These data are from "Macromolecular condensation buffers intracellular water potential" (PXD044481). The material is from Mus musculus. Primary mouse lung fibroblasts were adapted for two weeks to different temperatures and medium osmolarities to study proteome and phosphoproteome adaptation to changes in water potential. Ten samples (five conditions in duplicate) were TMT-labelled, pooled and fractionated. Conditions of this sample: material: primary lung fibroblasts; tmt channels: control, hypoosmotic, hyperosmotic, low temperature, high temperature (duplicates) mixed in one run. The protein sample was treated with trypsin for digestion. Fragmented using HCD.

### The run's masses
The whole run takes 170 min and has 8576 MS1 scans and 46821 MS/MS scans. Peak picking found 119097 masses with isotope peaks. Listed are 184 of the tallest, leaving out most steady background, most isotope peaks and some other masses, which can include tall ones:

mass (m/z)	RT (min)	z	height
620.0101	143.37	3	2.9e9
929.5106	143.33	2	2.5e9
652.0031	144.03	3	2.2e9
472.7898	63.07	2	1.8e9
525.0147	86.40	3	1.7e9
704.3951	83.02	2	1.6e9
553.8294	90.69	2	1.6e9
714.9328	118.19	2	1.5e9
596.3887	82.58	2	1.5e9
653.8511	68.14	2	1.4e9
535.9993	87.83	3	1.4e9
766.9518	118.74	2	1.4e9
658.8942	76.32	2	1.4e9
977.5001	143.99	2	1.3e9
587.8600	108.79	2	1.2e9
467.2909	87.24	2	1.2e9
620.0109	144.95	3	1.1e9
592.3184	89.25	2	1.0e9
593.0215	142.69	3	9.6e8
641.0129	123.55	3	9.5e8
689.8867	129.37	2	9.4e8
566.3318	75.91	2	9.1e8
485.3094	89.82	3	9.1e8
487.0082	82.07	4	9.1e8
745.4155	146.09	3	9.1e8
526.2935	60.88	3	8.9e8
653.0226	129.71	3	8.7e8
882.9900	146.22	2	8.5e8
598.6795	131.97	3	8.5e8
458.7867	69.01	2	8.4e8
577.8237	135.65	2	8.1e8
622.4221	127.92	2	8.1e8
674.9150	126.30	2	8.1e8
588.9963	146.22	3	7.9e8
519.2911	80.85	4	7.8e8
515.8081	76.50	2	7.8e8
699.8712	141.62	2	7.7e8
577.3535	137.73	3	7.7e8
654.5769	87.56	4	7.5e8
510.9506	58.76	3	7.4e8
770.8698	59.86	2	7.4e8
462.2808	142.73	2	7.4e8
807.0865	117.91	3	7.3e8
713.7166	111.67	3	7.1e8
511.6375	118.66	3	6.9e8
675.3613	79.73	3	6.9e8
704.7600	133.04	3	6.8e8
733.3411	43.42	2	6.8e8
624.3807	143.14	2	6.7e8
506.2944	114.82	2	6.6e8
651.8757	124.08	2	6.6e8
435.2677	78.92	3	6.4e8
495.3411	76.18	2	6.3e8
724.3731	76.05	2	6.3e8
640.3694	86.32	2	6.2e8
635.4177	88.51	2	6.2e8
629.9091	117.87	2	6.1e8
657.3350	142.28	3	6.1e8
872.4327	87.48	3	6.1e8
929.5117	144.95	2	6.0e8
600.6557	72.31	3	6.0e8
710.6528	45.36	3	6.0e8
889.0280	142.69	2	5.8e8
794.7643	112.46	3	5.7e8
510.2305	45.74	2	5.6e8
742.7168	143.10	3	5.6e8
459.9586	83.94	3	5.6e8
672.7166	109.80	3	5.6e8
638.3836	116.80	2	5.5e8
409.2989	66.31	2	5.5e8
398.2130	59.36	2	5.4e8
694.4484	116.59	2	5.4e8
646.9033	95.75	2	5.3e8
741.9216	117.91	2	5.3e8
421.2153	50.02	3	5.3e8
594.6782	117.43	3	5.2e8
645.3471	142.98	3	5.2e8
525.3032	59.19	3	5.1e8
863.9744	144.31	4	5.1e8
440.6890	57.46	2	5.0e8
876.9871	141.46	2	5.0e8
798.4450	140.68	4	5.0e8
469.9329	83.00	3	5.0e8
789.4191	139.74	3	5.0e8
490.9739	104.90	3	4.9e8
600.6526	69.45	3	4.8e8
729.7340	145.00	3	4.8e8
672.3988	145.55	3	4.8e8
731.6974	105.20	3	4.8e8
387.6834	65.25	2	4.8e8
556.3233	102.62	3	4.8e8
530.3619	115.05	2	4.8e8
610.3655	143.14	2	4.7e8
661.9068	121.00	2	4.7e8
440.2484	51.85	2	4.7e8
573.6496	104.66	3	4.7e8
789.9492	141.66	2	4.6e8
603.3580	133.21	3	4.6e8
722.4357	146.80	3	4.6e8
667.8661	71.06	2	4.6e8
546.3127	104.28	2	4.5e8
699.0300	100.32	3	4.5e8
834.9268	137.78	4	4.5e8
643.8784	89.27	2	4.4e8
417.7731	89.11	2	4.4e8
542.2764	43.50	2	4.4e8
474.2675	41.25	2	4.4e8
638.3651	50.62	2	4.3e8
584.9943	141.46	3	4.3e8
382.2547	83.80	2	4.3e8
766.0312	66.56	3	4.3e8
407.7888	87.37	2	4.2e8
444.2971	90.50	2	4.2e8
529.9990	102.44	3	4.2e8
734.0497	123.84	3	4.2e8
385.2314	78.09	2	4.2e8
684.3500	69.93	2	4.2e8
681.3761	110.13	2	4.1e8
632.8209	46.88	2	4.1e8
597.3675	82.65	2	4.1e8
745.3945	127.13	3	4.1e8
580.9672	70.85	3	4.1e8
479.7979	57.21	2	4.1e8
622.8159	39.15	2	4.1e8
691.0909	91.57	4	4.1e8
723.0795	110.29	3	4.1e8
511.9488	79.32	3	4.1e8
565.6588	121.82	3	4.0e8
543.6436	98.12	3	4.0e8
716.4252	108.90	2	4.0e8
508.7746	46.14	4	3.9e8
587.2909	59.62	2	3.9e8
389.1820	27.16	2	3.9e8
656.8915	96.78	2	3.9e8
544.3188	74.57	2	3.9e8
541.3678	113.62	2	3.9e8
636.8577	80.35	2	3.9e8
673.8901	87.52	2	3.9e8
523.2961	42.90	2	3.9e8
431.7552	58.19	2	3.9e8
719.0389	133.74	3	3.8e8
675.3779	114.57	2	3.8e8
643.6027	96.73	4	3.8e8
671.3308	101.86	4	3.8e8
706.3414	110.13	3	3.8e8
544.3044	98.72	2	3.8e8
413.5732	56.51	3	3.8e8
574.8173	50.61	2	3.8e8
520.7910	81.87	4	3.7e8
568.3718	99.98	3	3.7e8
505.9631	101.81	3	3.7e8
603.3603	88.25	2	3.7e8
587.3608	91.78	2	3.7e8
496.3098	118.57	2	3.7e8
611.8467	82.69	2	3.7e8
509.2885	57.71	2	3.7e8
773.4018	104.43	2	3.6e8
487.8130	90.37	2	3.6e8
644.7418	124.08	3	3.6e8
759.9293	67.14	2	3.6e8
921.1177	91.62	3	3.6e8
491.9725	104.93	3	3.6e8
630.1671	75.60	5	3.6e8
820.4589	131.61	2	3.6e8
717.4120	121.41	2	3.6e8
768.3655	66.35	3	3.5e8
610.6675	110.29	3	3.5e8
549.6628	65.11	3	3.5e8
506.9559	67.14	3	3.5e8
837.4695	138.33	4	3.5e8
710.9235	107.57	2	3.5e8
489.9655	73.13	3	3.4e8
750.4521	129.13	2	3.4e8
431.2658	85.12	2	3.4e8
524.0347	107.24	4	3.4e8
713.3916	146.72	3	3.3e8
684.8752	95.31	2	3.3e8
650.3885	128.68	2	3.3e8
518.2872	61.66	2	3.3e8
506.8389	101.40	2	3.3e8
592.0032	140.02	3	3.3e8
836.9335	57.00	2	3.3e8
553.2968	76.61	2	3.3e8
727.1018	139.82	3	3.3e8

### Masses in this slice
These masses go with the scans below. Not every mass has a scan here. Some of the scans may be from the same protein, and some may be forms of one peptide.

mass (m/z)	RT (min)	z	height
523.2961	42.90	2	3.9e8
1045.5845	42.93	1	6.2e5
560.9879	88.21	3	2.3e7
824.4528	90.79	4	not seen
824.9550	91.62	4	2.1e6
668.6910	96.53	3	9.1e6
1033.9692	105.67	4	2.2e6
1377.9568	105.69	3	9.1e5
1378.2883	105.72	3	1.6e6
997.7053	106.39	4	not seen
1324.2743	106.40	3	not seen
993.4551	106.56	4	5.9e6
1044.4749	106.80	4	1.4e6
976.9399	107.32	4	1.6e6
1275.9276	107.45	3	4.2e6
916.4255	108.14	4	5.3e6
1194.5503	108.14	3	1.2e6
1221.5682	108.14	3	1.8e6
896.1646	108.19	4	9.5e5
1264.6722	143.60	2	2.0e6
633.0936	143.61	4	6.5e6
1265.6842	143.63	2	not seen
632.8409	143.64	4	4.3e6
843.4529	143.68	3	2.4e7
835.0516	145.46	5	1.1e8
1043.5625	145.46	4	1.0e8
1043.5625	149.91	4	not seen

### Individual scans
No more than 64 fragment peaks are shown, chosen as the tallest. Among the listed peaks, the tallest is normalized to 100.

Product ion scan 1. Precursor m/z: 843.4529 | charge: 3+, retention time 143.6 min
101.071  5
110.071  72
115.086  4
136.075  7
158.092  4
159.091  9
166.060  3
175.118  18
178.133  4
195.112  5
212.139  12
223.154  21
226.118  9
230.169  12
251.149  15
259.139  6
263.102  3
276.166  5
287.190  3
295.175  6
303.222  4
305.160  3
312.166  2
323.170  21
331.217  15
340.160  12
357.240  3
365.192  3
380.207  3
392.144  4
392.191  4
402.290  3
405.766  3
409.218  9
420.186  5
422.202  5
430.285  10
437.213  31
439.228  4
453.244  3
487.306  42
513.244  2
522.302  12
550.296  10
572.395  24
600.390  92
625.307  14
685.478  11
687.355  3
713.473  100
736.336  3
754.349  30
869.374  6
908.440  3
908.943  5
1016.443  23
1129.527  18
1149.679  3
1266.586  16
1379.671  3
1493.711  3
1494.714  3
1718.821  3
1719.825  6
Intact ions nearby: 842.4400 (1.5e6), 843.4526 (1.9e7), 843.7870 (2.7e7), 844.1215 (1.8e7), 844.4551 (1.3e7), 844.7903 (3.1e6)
Putative IDs:
1) (+229.16)-TVGLLPPQNIHIFDEWYTR (prob. 99%)
Source protein: Collagen alpha-1(XII) chain (Col12a1, Q60847)
Matched peaks:
713.47,b5
600.39,b4
110.07,Imm-H
487.31,b3
437.21,PPQN internal
754.35,y5
572.40,a4
1016.44,y7
223.15,IH-CO internal
323.17,PPQ internal
175.12,y1
1129.53,y8
1266.59,y9
251.15,IH internal
331.22,b1
625.31,y4
340.16,PQN internal
230.17,whole tag
685.48,a5
550.30,PPQNI internal
430.29,b2
226.12,PQ internal
159.09,Imm-W
136.08,Imm-Y
869.37,y6
259.14,y2-NH3
1719.83,y13 M+1
195.11,PP internal
908.94,y14^2+ M+1
101.07,Imm-Q
422.20,y3-NH3
276.17,y2
158.09,y1-NH3
439.23,y3
303.22,a1
392.14,FDE internal
908.44,y14^2+
365.19,NIH internal
1718.82,y13
402.29,a2
1494.71,y11 M+1
1149.68,b9
687.36,PPQNIH internal
1493.71,y11
453.24,PQNI internal
263.10,FD internal
736.34,y5-H2O
1379.67,y10
513.24,HIFD internal

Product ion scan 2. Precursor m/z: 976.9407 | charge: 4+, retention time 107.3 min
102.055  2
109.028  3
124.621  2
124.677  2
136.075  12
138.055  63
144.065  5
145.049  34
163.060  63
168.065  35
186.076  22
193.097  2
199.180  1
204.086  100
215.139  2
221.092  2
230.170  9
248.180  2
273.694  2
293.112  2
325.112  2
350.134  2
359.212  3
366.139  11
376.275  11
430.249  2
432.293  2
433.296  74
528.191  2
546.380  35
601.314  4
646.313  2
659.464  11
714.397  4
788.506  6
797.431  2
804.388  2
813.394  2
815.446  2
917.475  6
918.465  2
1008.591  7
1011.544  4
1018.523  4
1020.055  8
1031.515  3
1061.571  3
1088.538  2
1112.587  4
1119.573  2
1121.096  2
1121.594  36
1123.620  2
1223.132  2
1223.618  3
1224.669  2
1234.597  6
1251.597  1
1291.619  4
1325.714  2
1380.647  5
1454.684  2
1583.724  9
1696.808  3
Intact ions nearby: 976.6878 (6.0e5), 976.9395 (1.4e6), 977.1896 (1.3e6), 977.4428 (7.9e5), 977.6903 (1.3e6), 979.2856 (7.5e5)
Putative IDs:
1) (+229.16)-EAGN(+1864.63)ITTDGYEILGK(+229.16) with an M+1 precursor (prob. 90%)
Source protein: Collagen alpha-1(XII) chain (Col12a1, Q60847)
Matched peaks:
204.09,oxonium HexNAc
433.30,y2
138.06,oxonium HexNAc fragment
1121.59,Y1^2+
546.38,y3
168.07,oxonium HexNAc-2H2O
186.08,oxonium HexNAc-H2O
136.08,Imm-Y
376.28,y1
366.14,oxonium HexHexNAc
659.46,y4
230.17,whole tag
1020.06,Y0^2+
1008.59,y7
788.51,y5
1380.65,b11
144.07,oxonium HexNAc fragment
601.31,b4
714.40,b5
1031.52,b8
359.21,b1
102.06,Imm-E
273.69,y3^2+
1325.71,y10
430.25,b2
815.45,b6
193.10,GY-CO internal
528.19,oxonium Hex2HexNAc
221.09,GY internal
293.11,YE internal
215.14,IT internal
1224.67,y9
1088.54,b9
1223.13,Y2^2+
1123.62,y8
350.13,GYE internal
797.43,b6-H2O
1251.60,b10

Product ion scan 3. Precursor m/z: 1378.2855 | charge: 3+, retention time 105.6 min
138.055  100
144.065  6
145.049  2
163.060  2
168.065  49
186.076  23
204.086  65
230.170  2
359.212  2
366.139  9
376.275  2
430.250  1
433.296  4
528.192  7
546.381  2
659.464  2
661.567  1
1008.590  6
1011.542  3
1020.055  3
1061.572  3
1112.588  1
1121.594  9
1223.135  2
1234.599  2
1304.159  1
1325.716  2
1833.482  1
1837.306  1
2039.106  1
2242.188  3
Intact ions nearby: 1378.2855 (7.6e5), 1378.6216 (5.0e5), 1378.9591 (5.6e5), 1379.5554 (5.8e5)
Putative IDs:
1) (+229.16)-EAGNITTDGYEILGK(+229.16) plus an N-glycan near 2093 Da; its composition is open, taking the precursor as the M+1 isotope peak (prob. 90%)
Source protein: Collagen alpha-1(XII) chain (Col12a1, Q60847)
Matched peaks:
138.06,oxonium HexNAc fragment
204.09,oxonium HexNAc
168.07,oxonium HexNAc-2H2O
186.08,oxonium HexNAc-H2O
366.14,oxonium HexHexNAc
1121.59,Y1^2+
528.19,oxonium Hex2HexNAc
144.07,oxonium HexNAc fragment
1008.59,y7
433.30,y2
2242.19,Y1
1020.06,Y0^2+
546.38,y3
230.17,whole tag
1223.14,Y2^2+
659.46,y4
1325.72,y10
359.21,b1
376.28,y1
2039.11,Y0
1304.16,Y3^2+
430.25,b2

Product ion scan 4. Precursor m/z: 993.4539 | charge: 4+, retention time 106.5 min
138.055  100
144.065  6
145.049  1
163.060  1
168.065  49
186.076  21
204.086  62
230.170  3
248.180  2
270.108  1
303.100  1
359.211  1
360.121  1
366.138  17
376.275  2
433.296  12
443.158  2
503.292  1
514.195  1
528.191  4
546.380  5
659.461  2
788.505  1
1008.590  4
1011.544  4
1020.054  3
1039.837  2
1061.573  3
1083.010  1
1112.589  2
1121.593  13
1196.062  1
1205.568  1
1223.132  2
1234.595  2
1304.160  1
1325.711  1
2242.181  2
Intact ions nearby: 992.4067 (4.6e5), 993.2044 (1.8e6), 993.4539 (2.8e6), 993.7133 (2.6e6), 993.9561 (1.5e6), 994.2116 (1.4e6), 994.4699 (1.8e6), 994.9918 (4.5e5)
Putative IDs:
1) (+229.16)-EAGNITTDGYEILGK(+229.16), glycosylated (about 1931 Da of glycan, composition uncertain), taking the precursor as the M+1 isotope peak (prob. 90%)
Source protein: Collagen alpha-1(XII) chain (Col12a1, Q60847)
Matched peaks:
138.06,oxonium HexNAc fragment
204.09,oxonium HexNAc
168.07,oxonium HexNAc-2H2O
186.08,oxonium HexNAc-H2O
366.14,oxonium HexHexNAc
1121.59,Y1^2+
433.30,y2
144.07,oxonium HexNAc fragment
546.38,y3
528.19,oxonium Hex2HexNAc
1008.59,y7
1020.05,Y0^2+
230.17,whole tag
376.28,y1
1223.13,Y2^2+
659.46,y4
2242.18,Y1
1304.16,Y3^2+
359.21,b1
1325.71,y10
788.51,y5

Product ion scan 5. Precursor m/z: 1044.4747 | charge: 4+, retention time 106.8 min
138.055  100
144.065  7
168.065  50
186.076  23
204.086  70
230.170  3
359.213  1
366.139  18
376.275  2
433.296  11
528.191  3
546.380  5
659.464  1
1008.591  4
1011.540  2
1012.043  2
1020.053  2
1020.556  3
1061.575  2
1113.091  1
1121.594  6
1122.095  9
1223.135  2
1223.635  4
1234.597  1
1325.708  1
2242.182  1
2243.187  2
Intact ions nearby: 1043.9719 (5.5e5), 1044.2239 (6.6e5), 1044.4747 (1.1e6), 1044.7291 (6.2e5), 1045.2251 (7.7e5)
Putative IDs:
1) (+229.16)-EAGNITTDGYEILGK(+229.16) carrying about 2134 Da of N-glycan of unsettled composition, taking the precursor as the M+2 isotope peak (prob. 90%)
Source protein: Collagen alpha-1(XII) chain (Col12a1, Q60847)
Matched peaks:
138.06,oxonium HexNAc fragment
204.09,oxonium HexNAc
168.07,oxonium HexNAc-2H2O
186.08,oxonium HexNAc-H2O
366.14,oxonium HexHexNAc
433.30,y2
1122.10,Y1^2+ M+1
144.07,oxonium HexNAc fragment
1121.59,Y1^2+
546.38,y3
1223.64,Y2^2+ M+1
1008.59,y7
528.19,oxonium Hex2HexNAc
1020.56,Y0^2+ M+1
230.17,whole tag
376.28,y1
1020.05,Y0^2+
2243.19,Y1 M+1
1223.14,Y2^2+
659.46,y4
359.21,b1
2242.18,Y1
1325.71,y10

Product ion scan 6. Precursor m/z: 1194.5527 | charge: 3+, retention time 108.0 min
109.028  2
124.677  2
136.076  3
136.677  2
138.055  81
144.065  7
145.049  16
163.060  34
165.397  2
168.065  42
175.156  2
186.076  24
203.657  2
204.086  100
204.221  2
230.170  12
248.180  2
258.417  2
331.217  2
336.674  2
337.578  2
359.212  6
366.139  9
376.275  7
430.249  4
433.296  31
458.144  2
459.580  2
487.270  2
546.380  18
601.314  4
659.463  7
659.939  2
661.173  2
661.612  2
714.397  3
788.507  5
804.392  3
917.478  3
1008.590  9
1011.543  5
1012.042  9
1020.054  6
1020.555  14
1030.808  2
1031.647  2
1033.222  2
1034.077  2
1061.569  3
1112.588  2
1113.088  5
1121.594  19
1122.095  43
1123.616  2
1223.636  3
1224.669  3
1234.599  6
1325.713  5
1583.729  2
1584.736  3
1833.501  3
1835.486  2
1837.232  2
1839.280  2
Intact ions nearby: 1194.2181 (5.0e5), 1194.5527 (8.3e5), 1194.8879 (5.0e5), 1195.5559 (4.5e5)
Putative IDs:
1) (+229.16)-EAGN(+1540.53)ITTDGYEILGK(+229.16) with an M+2 precursor (prob. 90%)
Source protein: Collagen alpha-1(XII) chain (Col12a1, Q60847)
Matched peaks:
204.09,oxonium HexNAc
138.06,oxonium HexNAc fragment
1122.10,Y1^2+ M+1
168.07,oxonium HexNAc-2H2O
433.30,y2
186.08,oxonium HexNAc-H2O
1121.59,Y1^2+
546.38,y3
1020.56,Y0^2+ M+1
230.17,whole tag
366.14,oxonium HexHexNAc
1008.59,y7
144.07,oxonium HexNAc fragment
376.28,y1
659.46,y4
1020.05,Y0^2+
359.21,b1
788.51,y5
1325.71,y10
601.31,b4
430.25,b2
136.08,Imm-Y
714.40,b5
1224.67,y9
331.22,a1
1123.62,y8
487.27,b3

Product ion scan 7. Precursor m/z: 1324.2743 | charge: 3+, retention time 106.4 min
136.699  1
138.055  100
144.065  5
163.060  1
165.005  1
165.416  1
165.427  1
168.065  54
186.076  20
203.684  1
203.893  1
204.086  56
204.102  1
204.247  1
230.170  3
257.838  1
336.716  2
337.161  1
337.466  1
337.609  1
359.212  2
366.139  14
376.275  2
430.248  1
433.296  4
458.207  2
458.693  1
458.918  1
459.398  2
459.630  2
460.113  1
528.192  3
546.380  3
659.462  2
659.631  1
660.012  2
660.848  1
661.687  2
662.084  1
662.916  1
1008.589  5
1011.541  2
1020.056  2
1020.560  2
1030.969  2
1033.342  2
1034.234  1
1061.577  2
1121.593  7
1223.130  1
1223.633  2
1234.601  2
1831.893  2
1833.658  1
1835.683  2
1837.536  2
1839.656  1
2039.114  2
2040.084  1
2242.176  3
Putative IDs:
1) (+229.16)-EAGNITTDGYEILGK(+229.16) with an N-glycan of about 1931 Da, composition not settled, taking the precursor as the M+1 isotope peak (prob. 90%)
Source protein: Collagen alpha-1(XII) chain (Col12a1, Q60847)
Matched peaks:
138.06,oxonium HexNAc fragment
204.09,oxonium HexNAc
168.07,oxonium HexNAc-2H2O
186.08,oxonium HexNAc-H2O
366.14,oxonium HexHexNAc
1121.59,Y1^2+
144.07,oxonium HexNAc fragment
1008.59,y7
433.30,y2
528.19,oxonium Hex2HexNAc
230.17,whole tag
546.38,y3
2242.18,Y1
1020.56,Y0^2+ M+1
1223.63,Y2^2+ M+1
359.21,b1
2039.11,Y0
376.28,y1
1020.06,Y0^2+
659.46,y4
1223.13,Y2^2+
430.25,b2

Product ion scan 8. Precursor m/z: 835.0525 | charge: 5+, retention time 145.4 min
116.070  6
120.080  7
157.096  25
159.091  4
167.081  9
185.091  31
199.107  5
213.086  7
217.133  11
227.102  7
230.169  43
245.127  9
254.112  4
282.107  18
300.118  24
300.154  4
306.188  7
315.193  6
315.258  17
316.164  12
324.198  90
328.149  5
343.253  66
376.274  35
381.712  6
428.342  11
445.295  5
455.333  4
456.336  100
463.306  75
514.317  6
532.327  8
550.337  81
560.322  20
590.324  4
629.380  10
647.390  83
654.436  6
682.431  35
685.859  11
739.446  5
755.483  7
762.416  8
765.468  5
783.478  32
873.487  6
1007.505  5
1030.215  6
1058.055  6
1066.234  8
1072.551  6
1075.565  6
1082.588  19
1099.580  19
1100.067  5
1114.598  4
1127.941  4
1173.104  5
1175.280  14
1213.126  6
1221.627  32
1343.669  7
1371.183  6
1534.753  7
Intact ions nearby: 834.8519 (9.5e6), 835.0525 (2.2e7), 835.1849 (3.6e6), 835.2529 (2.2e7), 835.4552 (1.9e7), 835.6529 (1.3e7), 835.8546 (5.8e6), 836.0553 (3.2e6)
Putative IDs:
1) (+229.16)-LLPETPSDPFAIWQITDRDYRPQVGVIADPSSK(+229.16) with an M+1 precursor (prob. 90%)
Source protein: Collagen alpha-1(XII) chain (Col12a1, Q60847)
Matched peaks:
456.34,b2
324.20,y4^2+
647.39,y4
550.34,y3
463.31,y2
343.25,b1
230.17,whole tag
376.27,y1
682.43,b4
783.48,b5
185.09,PS internal
157.10,VG internal
300.12,PSD internal
1082.59,b8
282.11,PSD-H2O internal
315.26,a1
1175.28,b29^3+
316.16,PFA internal
217.13,PF-CO internal
428.34,a2
629.38,y4-H2O
167.08,PS-H2O internal
245.13,PF internal
762.42,y5
532.33,y3-H2O
120.08,Imm-F
213.09,DP internal
227.10,PE internal
755.48,a5
1213.13,b19^2+
315.19,y4-H2O^2+
873.49,y14^2+
1075.57,b26^3+
654.44,a4
381.71,y5^2+
1058.06,y17-NH3^2+
1030.22,y25^3+
765.47,b5-H2O
328.15,PET internal
445.30,y2-H2O
199.11,TP internal
159.09,Imm-W
300.15,IAD internal

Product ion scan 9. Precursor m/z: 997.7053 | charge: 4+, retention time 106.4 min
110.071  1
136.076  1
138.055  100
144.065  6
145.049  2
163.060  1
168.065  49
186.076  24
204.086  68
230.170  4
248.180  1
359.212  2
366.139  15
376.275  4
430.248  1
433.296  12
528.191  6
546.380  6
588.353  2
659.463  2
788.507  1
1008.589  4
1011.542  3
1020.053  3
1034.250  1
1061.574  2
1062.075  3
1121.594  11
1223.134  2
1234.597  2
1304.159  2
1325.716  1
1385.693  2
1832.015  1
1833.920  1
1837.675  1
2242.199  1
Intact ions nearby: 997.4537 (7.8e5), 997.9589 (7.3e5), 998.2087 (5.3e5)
Putative IDs:
1) (+229.16)-EAGN(+1946.69)ITTDGYEILGK(+229.16) with an M+2 precursor (prob. 90%)
Source protein: Collagen alpha-1(XII) chain (Col12a1, Q60847)
Matched peaks:
138.06,oxonium HexNAc fragment
204.09,oxonium HexNAc
168.07,oxonium HexNAc-2H2O
186.08,oxonium HexNAc-H2O
366.14,oxonium HexHexNAc
433.30,y2
1121.59,Y1^2+
144.07,oxonium HexNAc fragment
528.19,oxonium Hex2HexNAc
546.38,y3
1008.59,y7
230.17,whole tag
376.28,y1
1020.05,Y0^2+
359.21,b1
1223.13,Y2^2+
659.46,y4
1304.16,Y3^2+
2242.20,Y1
430.25,b2
1325.72,y10
788.51,y5
136.08,Imm-Y

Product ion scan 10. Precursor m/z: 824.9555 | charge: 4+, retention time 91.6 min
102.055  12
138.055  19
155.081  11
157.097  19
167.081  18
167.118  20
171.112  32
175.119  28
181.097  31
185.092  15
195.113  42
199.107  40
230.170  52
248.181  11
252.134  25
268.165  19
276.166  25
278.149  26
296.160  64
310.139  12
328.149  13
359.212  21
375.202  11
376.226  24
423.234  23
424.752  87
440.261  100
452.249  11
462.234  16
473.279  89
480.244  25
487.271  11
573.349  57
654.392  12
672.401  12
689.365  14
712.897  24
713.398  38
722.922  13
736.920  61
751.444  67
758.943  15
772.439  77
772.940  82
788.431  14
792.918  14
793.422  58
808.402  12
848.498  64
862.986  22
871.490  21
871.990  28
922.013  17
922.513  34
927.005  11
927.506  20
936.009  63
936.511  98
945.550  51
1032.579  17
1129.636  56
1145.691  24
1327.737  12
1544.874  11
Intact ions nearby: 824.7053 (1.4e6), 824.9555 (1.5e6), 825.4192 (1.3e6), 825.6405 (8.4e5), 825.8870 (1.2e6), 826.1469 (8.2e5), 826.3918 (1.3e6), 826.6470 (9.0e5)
Putative IDs:
1) (+229.16)-EQTTVK(+229.16)PTEAPTEPPTPSPPPTIPPAR with an M+2 precursor (prob. 99%)
Source protein: Collagen alpha-1(XII) chain (Col12a1, Q60847)
Matched peaks:
440.26,y4
936.51,b13^2+ M+1
473.28,y9^2+
424.75,y8^2+
772.94,b10^2+ M+1
772.44,b10^2+
751.44,y7
296.16,PPT internal
848.50,y8
936.01,b13^2+
736.92,b9^2+
573.35,b6^2+
1129.64,y11
230.17,whole tag
945.55,y9
195.11,PP internal
199.11,PT internal
713.40,y14^2+ M+1
171.11,PT-CO internal
181.10,PT-H2O internal
871.99,b12^2+ M+1
175.12,y1
278.15,PPT-H2O internal
480.24,PPTPS internal
712.90,y14^2+
1145.69,b6
376.23,y7^2+
423.23,y4-NH3
359.21,b1
871.49,b12^2+
927.51,b13-H2O^2+ M+1
167.12,PP-CO internal
157.10,PS-CO internal
167.08,PS-H2O internal
1032.58,y10
185.09,PS internal
788.43,b5
689.37,b4
328.15,PTE internal
102.06,Imm-E
310.14,PTE-H2O internal
672.40,b8^2+
1327.74,y13
654.39,y6
487.27,b2
927.01,b13-H2O^2+

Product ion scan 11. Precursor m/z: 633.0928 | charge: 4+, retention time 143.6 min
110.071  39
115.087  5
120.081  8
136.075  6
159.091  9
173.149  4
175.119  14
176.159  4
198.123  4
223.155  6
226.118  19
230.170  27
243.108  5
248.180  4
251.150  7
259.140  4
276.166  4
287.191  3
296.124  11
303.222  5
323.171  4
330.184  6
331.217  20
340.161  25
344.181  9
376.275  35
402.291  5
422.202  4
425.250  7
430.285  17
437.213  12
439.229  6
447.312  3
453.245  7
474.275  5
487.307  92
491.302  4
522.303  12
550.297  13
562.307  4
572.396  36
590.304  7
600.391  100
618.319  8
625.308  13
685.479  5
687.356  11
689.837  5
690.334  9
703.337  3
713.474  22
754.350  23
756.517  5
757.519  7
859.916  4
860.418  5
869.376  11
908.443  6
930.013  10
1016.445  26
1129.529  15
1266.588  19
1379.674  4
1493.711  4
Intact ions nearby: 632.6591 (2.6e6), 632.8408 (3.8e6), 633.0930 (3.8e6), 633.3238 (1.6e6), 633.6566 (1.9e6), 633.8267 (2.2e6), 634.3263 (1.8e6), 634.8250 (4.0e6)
Putative IDs:
1) (+229.16)-TVGLLPPQNIHIFDEWYTR with an M+1 precursor (prob. 99%)
Source protein: Collagen alpha-1(XII) chain (Col12a1, Q60847)
Matched peaks:
600.39,b4
487.31,b3
110.07,Imm-H
572.40,a4
230.17,whole tag
1016.45,y7
340.16,PQN internal
754.35,y5
713.47,b5
331.22,b1
1266.59,y9
226.12,PQ internal
430.29,b2
1129.53,y8
175.12,y1
550.30,PPQNI internal
625.31,y4
437.21,PPQN internal
869.38,y6
687.36,PPQNIH internal
690.33,y10^2+
159.09,Imm-W
120.08,Imm-F
453.25,PQNI internal
590.30,PQNIH internal
251.15,IH internal
223.16,IH-CO internal
136.08,Imm-Y
439.23,y3
908.44,y14^2+
303.22,a1
402.29,a2
243.11,QN internal
860.42,y13^2+ M+1
685.48,a5
859.92,y13^2+
198.12,PQ-CO internal
422.20,y3-NH3
259.14,y2-NH3
276.17,y2
1379.67,y10
1493.71,y11
323.17,PPQ internal

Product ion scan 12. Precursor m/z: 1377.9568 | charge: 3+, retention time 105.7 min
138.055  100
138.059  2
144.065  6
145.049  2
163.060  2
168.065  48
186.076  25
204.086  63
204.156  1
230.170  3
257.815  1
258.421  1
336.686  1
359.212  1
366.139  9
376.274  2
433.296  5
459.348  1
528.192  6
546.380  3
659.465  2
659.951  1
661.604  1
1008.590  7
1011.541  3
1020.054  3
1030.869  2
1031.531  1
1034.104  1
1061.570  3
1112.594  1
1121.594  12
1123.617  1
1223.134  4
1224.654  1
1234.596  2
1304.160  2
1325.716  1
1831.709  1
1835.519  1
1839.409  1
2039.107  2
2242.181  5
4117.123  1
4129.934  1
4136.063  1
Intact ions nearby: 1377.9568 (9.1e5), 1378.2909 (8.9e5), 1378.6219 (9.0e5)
Putative IDs:
1) (+229.16)-EAGNITTDGYEILGK(+229.16) with an N-glycan of about 2093 Da, composition not settled (prob. 90%)
Source protein: Collagen alpha-1(XII) chain (Col12a1, Q60847)
Matched peaks:
138.06,oxonium HexNAc fragment
204.09,oxonium HexNAc
168.07,oxonium HexNAc-2H2O
186.08,oxonium HexNAc-H2O
1121.59,Y1^2+
366.14,oxonium HexHexNAc
1008.59,y7
528.19,oxonium Hex2HexNAc
144.07,oxonium HexNAc fragment
433.30,y2
2242.18,Y1
1223.13,Y2^2+
1020.05,Y0^2+
546.38,y3
230.17,whole tag
659.47,y4
2039.11,Y0
1304.16,Y3^2+
376.27,y1
1325.72,y10
359.21,b1
1123.62,y8
1224.65,y9

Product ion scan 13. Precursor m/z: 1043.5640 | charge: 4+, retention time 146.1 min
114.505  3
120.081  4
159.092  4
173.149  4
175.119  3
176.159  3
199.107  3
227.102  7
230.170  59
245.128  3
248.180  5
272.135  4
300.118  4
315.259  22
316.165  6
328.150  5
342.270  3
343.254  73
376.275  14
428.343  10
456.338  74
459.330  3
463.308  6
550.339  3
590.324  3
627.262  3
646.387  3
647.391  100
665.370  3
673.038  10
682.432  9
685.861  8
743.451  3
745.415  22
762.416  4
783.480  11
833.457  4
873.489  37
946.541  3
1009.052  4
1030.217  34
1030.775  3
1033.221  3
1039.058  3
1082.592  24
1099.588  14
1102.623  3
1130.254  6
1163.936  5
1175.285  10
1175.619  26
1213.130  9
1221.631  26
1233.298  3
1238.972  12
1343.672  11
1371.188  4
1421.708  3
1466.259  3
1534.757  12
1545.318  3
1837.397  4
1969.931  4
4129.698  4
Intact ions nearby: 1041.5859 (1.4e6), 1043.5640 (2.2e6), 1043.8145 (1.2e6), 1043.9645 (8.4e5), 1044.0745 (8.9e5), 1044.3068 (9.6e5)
Putative IDs:
1) (+229.16)-LLPETPSDPFAIWQITDRDYRPQVGVIADPSSK(+229.16) with an M+1 precursor (prob. 99%)
Source protein: Collagen alpha-1(XII) chain (Col12a1, Q60847)
Matched peaks:
647.39,y4
456.34,b2
343.25,b1
230.17,whole tag
873.49,y14^2+
1030.22,y25^3+
1175.62,b29^3+ M+1
1082.59,b8
315.26,a1
376.28,y1
1238.97,y31^3+
783.48,b5
673.04,y16^3+
428.34,a2
1175.29,b29^3+
1213.13,b19^2+
682.43,b4
227.10,PE internal
463.31,y2
316.17,PFA internal
328.15,PET internal
159.09,Imm-W
1009.05,y16^2+
833.46,y6
120.08,Imm-F
762.42,y5
300.12,PSD internal
272.14,DR internal
627.26,PETPSD internal
550.34,y3
1102.62,y9
1039.06,p-NH3^4+
245.13,PF internal
946.54,y7
199.11,TP internal

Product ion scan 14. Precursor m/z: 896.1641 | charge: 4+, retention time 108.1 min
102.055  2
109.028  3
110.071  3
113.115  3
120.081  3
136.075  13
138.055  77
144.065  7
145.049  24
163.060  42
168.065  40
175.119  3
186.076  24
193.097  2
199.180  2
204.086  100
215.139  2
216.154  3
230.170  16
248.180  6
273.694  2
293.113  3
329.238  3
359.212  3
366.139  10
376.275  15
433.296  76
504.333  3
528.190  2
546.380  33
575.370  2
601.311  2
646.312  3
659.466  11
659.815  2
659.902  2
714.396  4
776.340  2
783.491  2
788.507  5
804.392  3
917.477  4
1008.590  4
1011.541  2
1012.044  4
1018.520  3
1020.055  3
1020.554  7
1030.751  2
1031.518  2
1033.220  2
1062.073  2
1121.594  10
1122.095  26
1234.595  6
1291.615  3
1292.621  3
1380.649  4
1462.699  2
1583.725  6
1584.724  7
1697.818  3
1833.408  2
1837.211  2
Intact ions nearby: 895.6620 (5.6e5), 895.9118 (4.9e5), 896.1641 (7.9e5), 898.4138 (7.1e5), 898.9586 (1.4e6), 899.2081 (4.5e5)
Putative IDs:
1) (+229.16)-EAGN(+1540.53)ITTDGYEILGK(+229.16) with an M+2 precursor (prob. 90%)
Source protein: Collagen alpha-1(XII) chain (Col12a1, Q60847)
Matched peaks:
204.09,oxonium HexNAc
138.06,oxonium HexNAc fragment
433.30,y2
168.07,oxonium HexNAc-2H2O
546.38,y3
1122.10,Y1^2+ M+1
186.08,oxonium HexNAc-H2O
230.17,whole tag
376.28,y1
136.08,Imm-Y
659.47,y4
1121.59,Y1^2+
366.14,oxonium HexHexNAc
1020.55,Y0^2+ M+1
144.07,oxonium HexNAc fragment
788.51,y5
1380.65,b11
1008.59,y7
714.40,b5
1020.06,Y0^2+
359.21,b1
293.11,YE internal
528.19,oxonium Hex2HexNAc
273.69,y3^2+
601.31,b4
215.14,IT internal
102.06,Imm-E
1031.52,b8

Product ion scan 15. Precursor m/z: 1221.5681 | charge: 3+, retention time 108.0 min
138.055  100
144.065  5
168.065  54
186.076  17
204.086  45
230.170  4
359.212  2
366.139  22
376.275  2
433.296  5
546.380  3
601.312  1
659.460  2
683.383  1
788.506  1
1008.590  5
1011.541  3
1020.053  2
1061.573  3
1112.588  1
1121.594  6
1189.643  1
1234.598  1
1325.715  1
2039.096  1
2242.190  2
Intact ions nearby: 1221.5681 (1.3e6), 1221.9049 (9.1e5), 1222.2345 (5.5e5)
Putative IDs:
1) (+229.16)-EAGN(+1622.58)ITTDGYEILGK(+229.16) with an M+1 precursor (prob. 90%)
Source protein: Collagen alpha-1(XII) chain (Col12a1, Q60847)
Matched peaks:
138.06,oxonium HexNAc fragment
168.07,oxonium HexNAc-2H2O
204.09,oxonium HexNAc
366.14,oxonium HexHexNAc
186.08,oxonium HexNAc-H2O
1121.59,Y1^2+
433.30,y2
1008.59,y7
144.07,oxonium HexNAc fragment
230.17,whole tag
546.38,y3
2242.19,Y1
1020.05,Y0^2+
376.28,y1
359.21,b1
659.46,y4
1325.72,y10
788.51,y5
2039.10,Y0
601.31,b4

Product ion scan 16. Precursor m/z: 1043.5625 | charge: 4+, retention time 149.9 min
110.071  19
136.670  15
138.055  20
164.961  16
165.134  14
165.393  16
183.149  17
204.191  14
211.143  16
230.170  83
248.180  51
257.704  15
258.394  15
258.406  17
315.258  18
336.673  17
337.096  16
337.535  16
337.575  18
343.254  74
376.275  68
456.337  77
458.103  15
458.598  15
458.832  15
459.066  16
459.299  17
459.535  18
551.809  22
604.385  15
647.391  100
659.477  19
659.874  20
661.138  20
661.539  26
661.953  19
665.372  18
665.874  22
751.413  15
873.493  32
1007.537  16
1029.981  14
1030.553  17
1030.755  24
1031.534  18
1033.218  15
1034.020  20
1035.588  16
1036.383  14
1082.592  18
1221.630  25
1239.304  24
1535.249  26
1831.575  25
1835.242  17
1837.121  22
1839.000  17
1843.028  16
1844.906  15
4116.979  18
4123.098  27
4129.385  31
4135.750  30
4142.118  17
Putative IDs:
1) (+229.16)-LLPETPSDPFAIWQITDRDYRPQVGVIADPSSK(+229.16) with an M+1 precursor (prob. 90%)
Source protein: Collagen alpha-1(XII) chain (Col12a1, Q60847)
Matched peaks:
647.39,y4
230.17,whole tag
456.34,b2
343.25,b1
376.28,y1
873.49,y14^2+
1082.59,b8
315.26,a1

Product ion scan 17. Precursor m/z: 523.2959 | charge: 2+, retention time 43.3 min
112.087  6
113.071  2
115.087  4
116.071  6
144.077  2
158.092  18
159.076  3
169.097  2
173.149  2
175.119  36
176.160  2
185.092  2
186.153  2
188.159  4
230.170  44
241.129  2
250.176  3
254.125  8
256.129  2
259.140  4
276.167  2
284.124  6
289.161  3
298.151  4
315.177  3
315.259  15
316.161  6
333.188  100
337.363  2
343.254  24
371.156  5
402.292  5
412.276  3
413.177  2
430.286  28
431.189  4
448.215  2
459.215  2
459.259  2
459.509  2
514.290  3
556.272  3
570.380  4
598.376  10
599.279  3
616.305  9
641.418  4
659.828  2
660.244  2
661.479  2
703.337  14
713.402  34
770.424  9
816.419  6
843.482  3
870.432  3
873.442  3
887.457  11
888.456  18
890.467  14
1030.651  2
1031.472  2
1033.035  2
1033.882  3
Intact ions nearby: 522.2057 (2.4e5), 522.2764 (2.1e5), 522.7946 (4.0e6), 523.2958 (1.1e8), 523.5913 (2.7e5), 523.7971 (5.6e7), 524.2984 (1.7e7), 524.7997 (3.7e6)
Putative IDs:
1) (+229.16)-LSPADGTR (prob. 99%)
Source protein: Collagen alpha-1(XII) chain (Col12a1, Q60847)
Matched peaks:
333.19,y3
230.17,whole tag
175.12,y1
713.40,b5
430.29,b2
343.25,b1
158.09,y1-NH3
315.26,a1
703.34,y7
598.38,b4
616.31,y6
770.42,b6
284.12,PAD internal
316.16,y3-NH3
112.09,Imm-R-NH3
402.29,a2
371.16,SPAD internal
259.14,y2-NH3
431.19,y4-NH3
570.38,a4
159.08,GT internal
514.29,p-H2O^2+
315.18,y3-H2O
599.28,y6-NH3
412.28,b2-H2O
276.17,y2
185.09,SP internal
448.22,y4
256.13,SPA internal
169.10,PA internal

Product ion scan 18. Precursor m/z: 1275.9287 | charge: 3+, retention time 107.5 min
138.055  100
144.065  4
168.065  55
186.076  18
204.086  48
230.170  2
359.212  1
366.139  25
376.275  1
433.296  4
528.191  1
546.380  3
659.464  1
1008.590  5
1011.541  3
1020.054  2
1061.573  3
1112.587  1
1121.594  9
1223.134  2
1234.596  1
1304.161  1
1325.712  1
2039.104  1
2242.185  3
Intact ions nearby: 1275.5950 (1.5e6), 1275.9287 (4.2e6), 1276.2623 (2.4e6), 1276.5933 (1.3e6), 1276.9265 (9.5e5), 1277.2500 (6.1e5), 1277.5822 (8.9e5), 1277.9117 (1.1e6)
Putative IDs:
1) (+229.16)-EAGN(+1784.63)ITTDGYEILGK(+229.16) with an M+2 precursor (prob. 90%)
Source protein: Collagen alpha-1(XII) chain (Col12a1, Q60847)
Matched peaks:
138.06,oxonium HexNAc fragment
168.07,oxonium HexNAc-2H2O
204.09,oxonium HexNAc
366.14,oxonium HexHexNAc
186.08,oxonium HexNAc-H2O
1121.59,Y1^2+
1008.59,y7
144.07,oxonium HexNAc fragment
433.30,y2
2242.19,Y1
546.38,y3
1020.05,Y0^2+
1223.13,Y2^2+
230.17,whole tag
659.46,y4
359.21,b1
376.28,y1
1325.71,y10
2039.10,Y0
1304.16,Y3^2+
528.19,oxonium Hex2HexNAc

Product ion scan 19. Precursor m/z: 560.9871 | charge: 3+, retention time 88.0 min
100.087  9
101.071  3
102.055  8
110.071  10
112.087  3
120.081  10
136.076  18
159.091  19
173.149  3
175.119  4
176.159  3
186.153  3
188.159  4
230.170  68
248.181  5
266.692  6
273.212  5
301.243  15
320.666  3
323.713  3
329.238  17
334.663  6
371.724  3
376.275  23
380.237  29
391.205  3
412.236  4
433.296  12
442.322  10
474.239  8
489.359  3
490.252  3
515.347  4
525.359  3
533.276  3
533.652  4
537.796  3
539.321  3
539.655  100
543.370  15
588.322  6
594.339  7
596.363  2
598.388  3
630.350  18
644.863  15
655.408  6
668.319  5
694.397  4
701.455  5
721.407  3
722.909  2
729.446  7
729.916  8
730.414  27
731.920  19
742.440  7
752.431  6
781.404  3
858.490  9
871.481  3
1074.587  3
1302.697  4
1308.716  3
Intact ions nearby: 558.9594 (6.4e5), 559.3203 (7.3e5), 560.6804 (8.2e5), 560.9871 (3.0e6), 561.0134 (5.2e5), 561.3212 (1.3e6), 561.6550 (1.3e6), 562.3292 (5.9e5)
Putative IDs:
1) (+229.16)-VLTWESGM(+15.99)RK(+229.16) (prob. 99%)
Source protein: Collagen alpha-1(XII) chain (Col12a1, Q60847)
Matched peaks:
539.66,p-CH4SO^3+
230.17,whole tag
380.24,y5-CH4SO^2+
376.28,y1
159.09,Imm-W
329.24,b1
301.24,a1
543.37,b3
442.32,b2
858.49,b5
102.06,Imm-E
729.45,b4
266.69,y2^2+
701.46,a4
515.35,y2-NH3
412.24,y5^2+
525.36,b3-H2O
112.09,Imm-R-NH3
1074.59,y7-CH4SO

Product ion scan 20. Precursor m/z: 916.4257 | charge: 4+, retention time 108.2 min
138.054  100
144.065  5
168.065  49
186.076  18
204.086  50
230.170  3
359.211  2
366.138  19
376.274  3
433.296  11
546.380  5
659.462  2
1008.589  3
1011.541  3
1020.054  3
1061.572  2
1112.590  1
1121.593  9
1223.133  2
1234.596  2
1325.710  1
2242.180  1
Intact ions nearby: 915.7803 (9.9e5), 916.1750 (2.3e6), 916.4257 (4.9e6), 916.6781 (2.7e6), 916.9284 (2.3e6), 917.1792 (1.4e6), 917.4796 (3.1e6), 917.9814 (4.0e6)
Putative IDs:
1) (+229.16)-EAGN(+1622.58)ITTDGYEILGK(+229.16) with an M+1 precursor (prob. 90%)
Source protein: Collagen alpha-1(XII) chain (Col12a1, Q60847)
Matched peaks:
138.05,oxonium HexNAc fragment
204.09,oxonium HexNAc
168.07,oxonium HexNAc-2H2O
366.14,oxonium HexHexNAc
186.08,oxonium HexNAc-H2O
433.30,y2
1121.59,Y1^2+
144.07,oxonium HexNAc fragment
546.38,y3
230.17,whole tag
1008.59,y7
1020.05,Y0^2+
376.27,y1
659.46,y4
359.21,b1
1223.13,Y2^2+
2242.18,Y1
1325.71,y10

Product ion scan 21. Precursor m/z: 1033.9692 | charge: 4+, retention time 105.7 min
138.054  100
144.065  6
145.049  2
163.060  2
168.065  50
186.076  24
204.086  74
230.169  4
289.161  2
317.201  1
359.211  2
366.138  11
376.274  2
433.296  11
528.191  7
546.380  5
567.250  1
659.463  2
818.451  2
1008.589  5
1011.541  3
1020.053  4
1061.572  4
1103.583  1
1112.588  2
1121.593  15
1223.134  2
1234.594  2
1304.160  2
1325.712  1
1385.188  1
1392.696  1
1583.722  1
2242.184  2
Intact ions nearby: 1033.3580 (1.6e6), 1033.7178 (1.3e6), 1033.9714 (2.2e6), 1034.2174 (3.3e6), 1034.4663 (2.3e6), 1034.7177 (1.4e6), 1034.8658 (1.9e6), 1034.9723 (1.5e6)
Putative IDs:
1) (+229.16)-EAGNITTDGYEILGK(+229.16) with an N-glycan of about 2093 Da, composition not settled, taking the precursor as the M+1 isotope peak (prob. 90%)
Source protein: Collagen alpha-1(XII) chain (Col12a1, Q60847)
Matched peaks:
138.05,oxonium HexNAc fragment
204.09,oxonium HexNAc
168.07,oxonium HexNAc-2H2O
186.08,oxonium HexNAc-H2O
1121.59,Y1^2+
366.14,oxonium HexHexNAc
433.30,y2
528.19,oxonium Hex2HexNAc
144.07,oxonium HexNAc fragment
546.38,y3
1008.59,y7
1020.05,Y0^2+
230.17,whole tag
1223.13,Y2^2+
2242.18,Y1
376.27,y1
659.46,y4
1304.16,Y3^2+
359.21,b1
1385.19,Y4^2+
1325.71,y10

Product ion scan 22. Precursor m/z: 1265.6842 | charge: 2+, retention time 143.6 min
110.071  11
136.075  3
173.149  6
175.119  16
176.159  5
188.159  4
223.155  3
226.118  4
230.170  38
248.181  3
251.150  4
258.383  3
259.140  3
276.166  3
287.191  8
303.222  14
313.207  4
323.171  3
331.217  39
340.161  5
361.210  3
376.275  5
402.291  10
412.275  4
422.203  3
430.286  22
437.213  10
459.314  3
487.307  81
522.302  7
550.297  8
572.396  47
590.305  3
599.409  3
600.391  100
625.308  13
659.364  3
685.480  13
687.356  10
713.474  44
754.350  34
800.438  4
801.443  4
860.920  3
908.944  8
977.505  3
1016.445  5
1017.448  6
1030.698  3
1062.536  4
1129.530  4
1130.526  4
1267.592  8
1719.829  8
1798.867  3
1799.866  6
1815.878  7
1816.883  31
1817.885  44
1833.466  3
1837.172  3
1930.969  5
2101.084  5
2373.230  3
Putative IDs:
1) (+229.16)-TVGLLPPQNIHIFDEWYTR with an M+2 precursor (prob. 95%)
Source protein: Collagen alpha-1(XII) chain (Col12a1, Q60847)
Matched peaks:
600.39,b4
487.31,b3
572.40,a4
713.47,b5
1817.89,y14 M+2
331.22,b1
230.17,whole tag
754.35,y5
1816.88,y14 M+1
430.29,b2
175.12,y1
303.22,a1
625.31,y4
685.48,a5
110.07,Imm-H
687.36,PPQNIH internal
402.29,a2
437.21,PPQN internal
550.30,PPQNI internal
1815.88,y14
1799.87,y14-NH3 M+1
1017.45,y7 M+1
1016.45,y7
340.16,PQN internal
1130.53,y8 M+1
412.28,b2-H2O
251.15,IH internal
1129.53,y8
226.12,PQ internal
1798.87,y14-NH3
590.31,PQNIH internal
223.16,IH-CO internal
259.14,y2-NH3
136.08,Imm-Y
323.17,PPQ internal
276.17,y2
422.20,y3-NH3
459.31,a3

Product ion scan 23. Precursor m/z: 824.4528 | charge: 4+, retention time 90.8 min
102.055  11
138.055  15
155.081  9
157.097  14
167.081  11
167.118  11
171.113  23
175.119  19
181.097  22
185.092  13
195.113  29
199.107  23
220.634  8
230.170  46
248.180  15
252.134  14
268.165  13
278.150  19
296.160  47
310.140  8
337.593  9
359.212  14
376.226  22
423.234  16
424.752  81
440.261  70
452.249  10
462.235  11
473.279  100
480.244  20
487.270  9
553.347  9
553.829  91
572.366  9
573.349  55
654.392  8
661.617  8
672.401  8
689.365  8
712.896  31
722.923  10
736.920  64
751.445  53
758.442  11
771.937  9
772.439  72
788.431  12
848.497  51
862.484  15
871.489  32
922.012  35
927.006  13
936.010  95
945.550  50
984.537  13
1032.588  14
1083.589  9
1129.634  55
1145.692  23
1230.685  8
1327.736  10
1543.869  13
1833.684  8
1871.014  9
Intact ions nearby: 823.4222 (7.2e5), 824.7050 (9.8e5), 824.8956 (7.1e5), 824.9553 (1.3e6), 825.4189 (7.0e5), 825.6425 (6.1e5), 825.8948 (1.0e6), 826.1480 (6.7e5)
Putative IDs:
1) (+229.16)-EQTTVK(+229.16)PTEAPTEPPTPSPPPTIPPAR (prob. 99%)
Source protein: Collagen alpha-1(XII) chain (Col12a1, Q60847)
Matched peaks:
473.28,y9^2+
936.01,b13^2+
424.75,y8^2+
772.44,b10^2+
440.26,y4
736.92,b9^2+
573.35,b6^2+
1129.63,y11
751.45,y7
848.50,y8
945.55,y9
296.16,PPT internal
230.17,whole tag
871.49,b12^2+
712.90,y14^2+
195.11,PP internal
1145.69,b6
171.11,PT-CO internal
199.11,PT internal
376.23,y7^2+
181.10,PT-H2O internal
480.24,PPTPS internal
175.12,y1
278.15,PPT-H2O internal
423.23,y4-NH3
862.48,b12-H2O^2+
359.21,b1
1032.59,y10
157.10,PS-CO internal
927.01,b13-H2O^2+
984.54,b14^2+
185.09,PS internal
1543.87,b10
788.43,b5
102.06,Imm-E
167.08,PS-H2O internal
167.12,PP-CO internal
1327.74,y13
1871.01,b13
1083.59,b16^2+
553.35,y5
487.27,b2
672.40,b8^2+
689.37,b4
1230.69,y12
220.63,y4^2+
654.39,y6

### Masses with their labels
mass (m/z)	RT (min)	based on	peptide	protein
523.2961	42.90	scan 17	(+229.16)-LSPADGTR	Col12a1
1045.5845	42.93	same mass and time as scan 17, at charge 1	(+229.16)-LSPADGTR	Col12a1
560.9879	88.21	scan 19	(+229.16)-VLTWESGM(+15.99)RK(+229.16)	Col12a1
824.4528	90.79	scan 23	(+229.16)-EQTTVK(+229.16)PTEAPTEPPTPSPPPTIPPAR	Col12a1
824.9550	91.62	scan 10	(+229.16)-EQTTVK(+229.16)PTEAPTEPPTPSPPPTIPPAR with an M+2 precursor	Col12a1
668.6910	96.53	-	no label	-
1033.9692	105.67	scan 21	(+229.16)-EAGNITTDGYEILGK(+229.16) plus an N-glycan near 2093 Da; its composition is open, taking the precursor as the M+1 isotope peak	Col12a1
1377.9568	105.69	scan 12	(+229.16)-EAGNITTDGYEILGK(+229.16), glycosylated (about 2093 Da of glycan, composition uncertain)	Col12a1
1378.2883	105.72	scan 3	(+229.16)-EAGNITTDGYEILGK(+229.16) carrying about 2093 Da of N-glycan of unsettled composition, taking the precursor as the M+1 isotope peak	Col12a1
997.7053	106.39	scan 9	(+229.16)-EAGN(+1946.69)ITTDGYEILGK(+229.16) with an M+2 precursor	Col12a1
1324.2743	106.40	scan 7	(+229.16)-EAGNITTDGYEILGK(+229.16) carrying about 1931 Da of N-glycan of unsettled composition, taking the precursor as the M+1 isotope peak	Col12a1
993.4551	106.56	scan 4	(+229.16)-EAGNITTDGYEILGK(+229.16), glycosylated (about 1931 Da of glycan, composition uncertain), taking the precursor as the M+1 isotope peak	Col12a1
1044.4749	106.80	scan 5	(+229.16)-EAGNITTDGYEILGK(+229.16) with an N-glycan of about 2134 Da, composition not settled, taking the precursor as the M+2 isotope peak	Col12a1
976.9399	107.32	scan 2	(+229.16)-EAGN(+1864.63)ITTDGYEILGK(+229.16) with an M+1 precursor	Col12a1
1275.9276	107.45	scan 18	(+229.16)-EAGN(+1784.63)ITTDGYEILGK(+229.16) with an M+2 precursor	Col12a1
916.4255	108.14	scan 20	(+229.16)-EAGN(+1622.58)ITTDGYEILGK(+229.16) with an M+1 precursor	Col12a1
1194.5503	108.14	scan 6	(+229.16)-EAGN(+1540.53)ITTDGYEILGK(+229.16) with an M+2 precursor	Col12a1
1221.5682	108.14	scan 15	(+229.16)-EAGN(+1622.58)ITTDGYEILGK(+229.16) with an M+1 precursor	Col12a1
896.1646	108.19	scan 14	(+229.16)-EAGN(+1540.53)ITTDGYEILGK(+229.16) with an M+2 precursor	Col12a1
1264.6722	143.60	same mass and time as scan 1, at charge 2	(+229.16)-TVGLLPPQNIHIFDEWYTR	Col12a1
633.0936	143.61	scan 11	(+229.16)-TVGLLPPQNIHIFDEWYTR with an M+1 precursor	Col12a1
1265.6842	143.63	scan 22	(+229.16)-TVGLLPPQNIHIFDEWYTR with an M+2 precursor	Col12a1
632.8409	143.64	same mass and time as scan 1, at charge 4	(+229.16)-TVGLLPPQNIHIFDEWYTR	Col12a1
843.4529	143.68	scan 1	(+229.16)-TVGLLPPQNIHIFDEWYTR	Col12a1
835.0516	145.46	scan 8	(+229.16)-LLPETPSDPFAIWQITDRDYRPQVGVIADPSSK(+229.16) with an M+1 precursor	Col12a1
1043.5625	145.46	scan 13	(+229.16)-LLPETPSDPFAIWQITDRDYRPQVGVIADPSSK(+229.16) with an M+1 precursor	Col12a1
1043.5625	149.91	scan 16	(+229.16)-LLPETPSDPFAIWQITDRDYRPQVGVIADPSSK(+229.16) with an M+1 precursor	Col12a1

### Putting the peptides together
- Scans 1, 2, 3, 4, 5, 6, 7, 8, 9, 10, 11, 12, 13, 14, 15, 16, 17, 18, 19, 20, 21, 22 and 23: 6 peptides of Collagen alpha-1(XII) chain (Col12a1, Q60847). These scans cover residues 2115-2133, 2239-2246, 2290-2316, 2416-2425, 2587-2619 and 2678-2692 of its 3120 residues.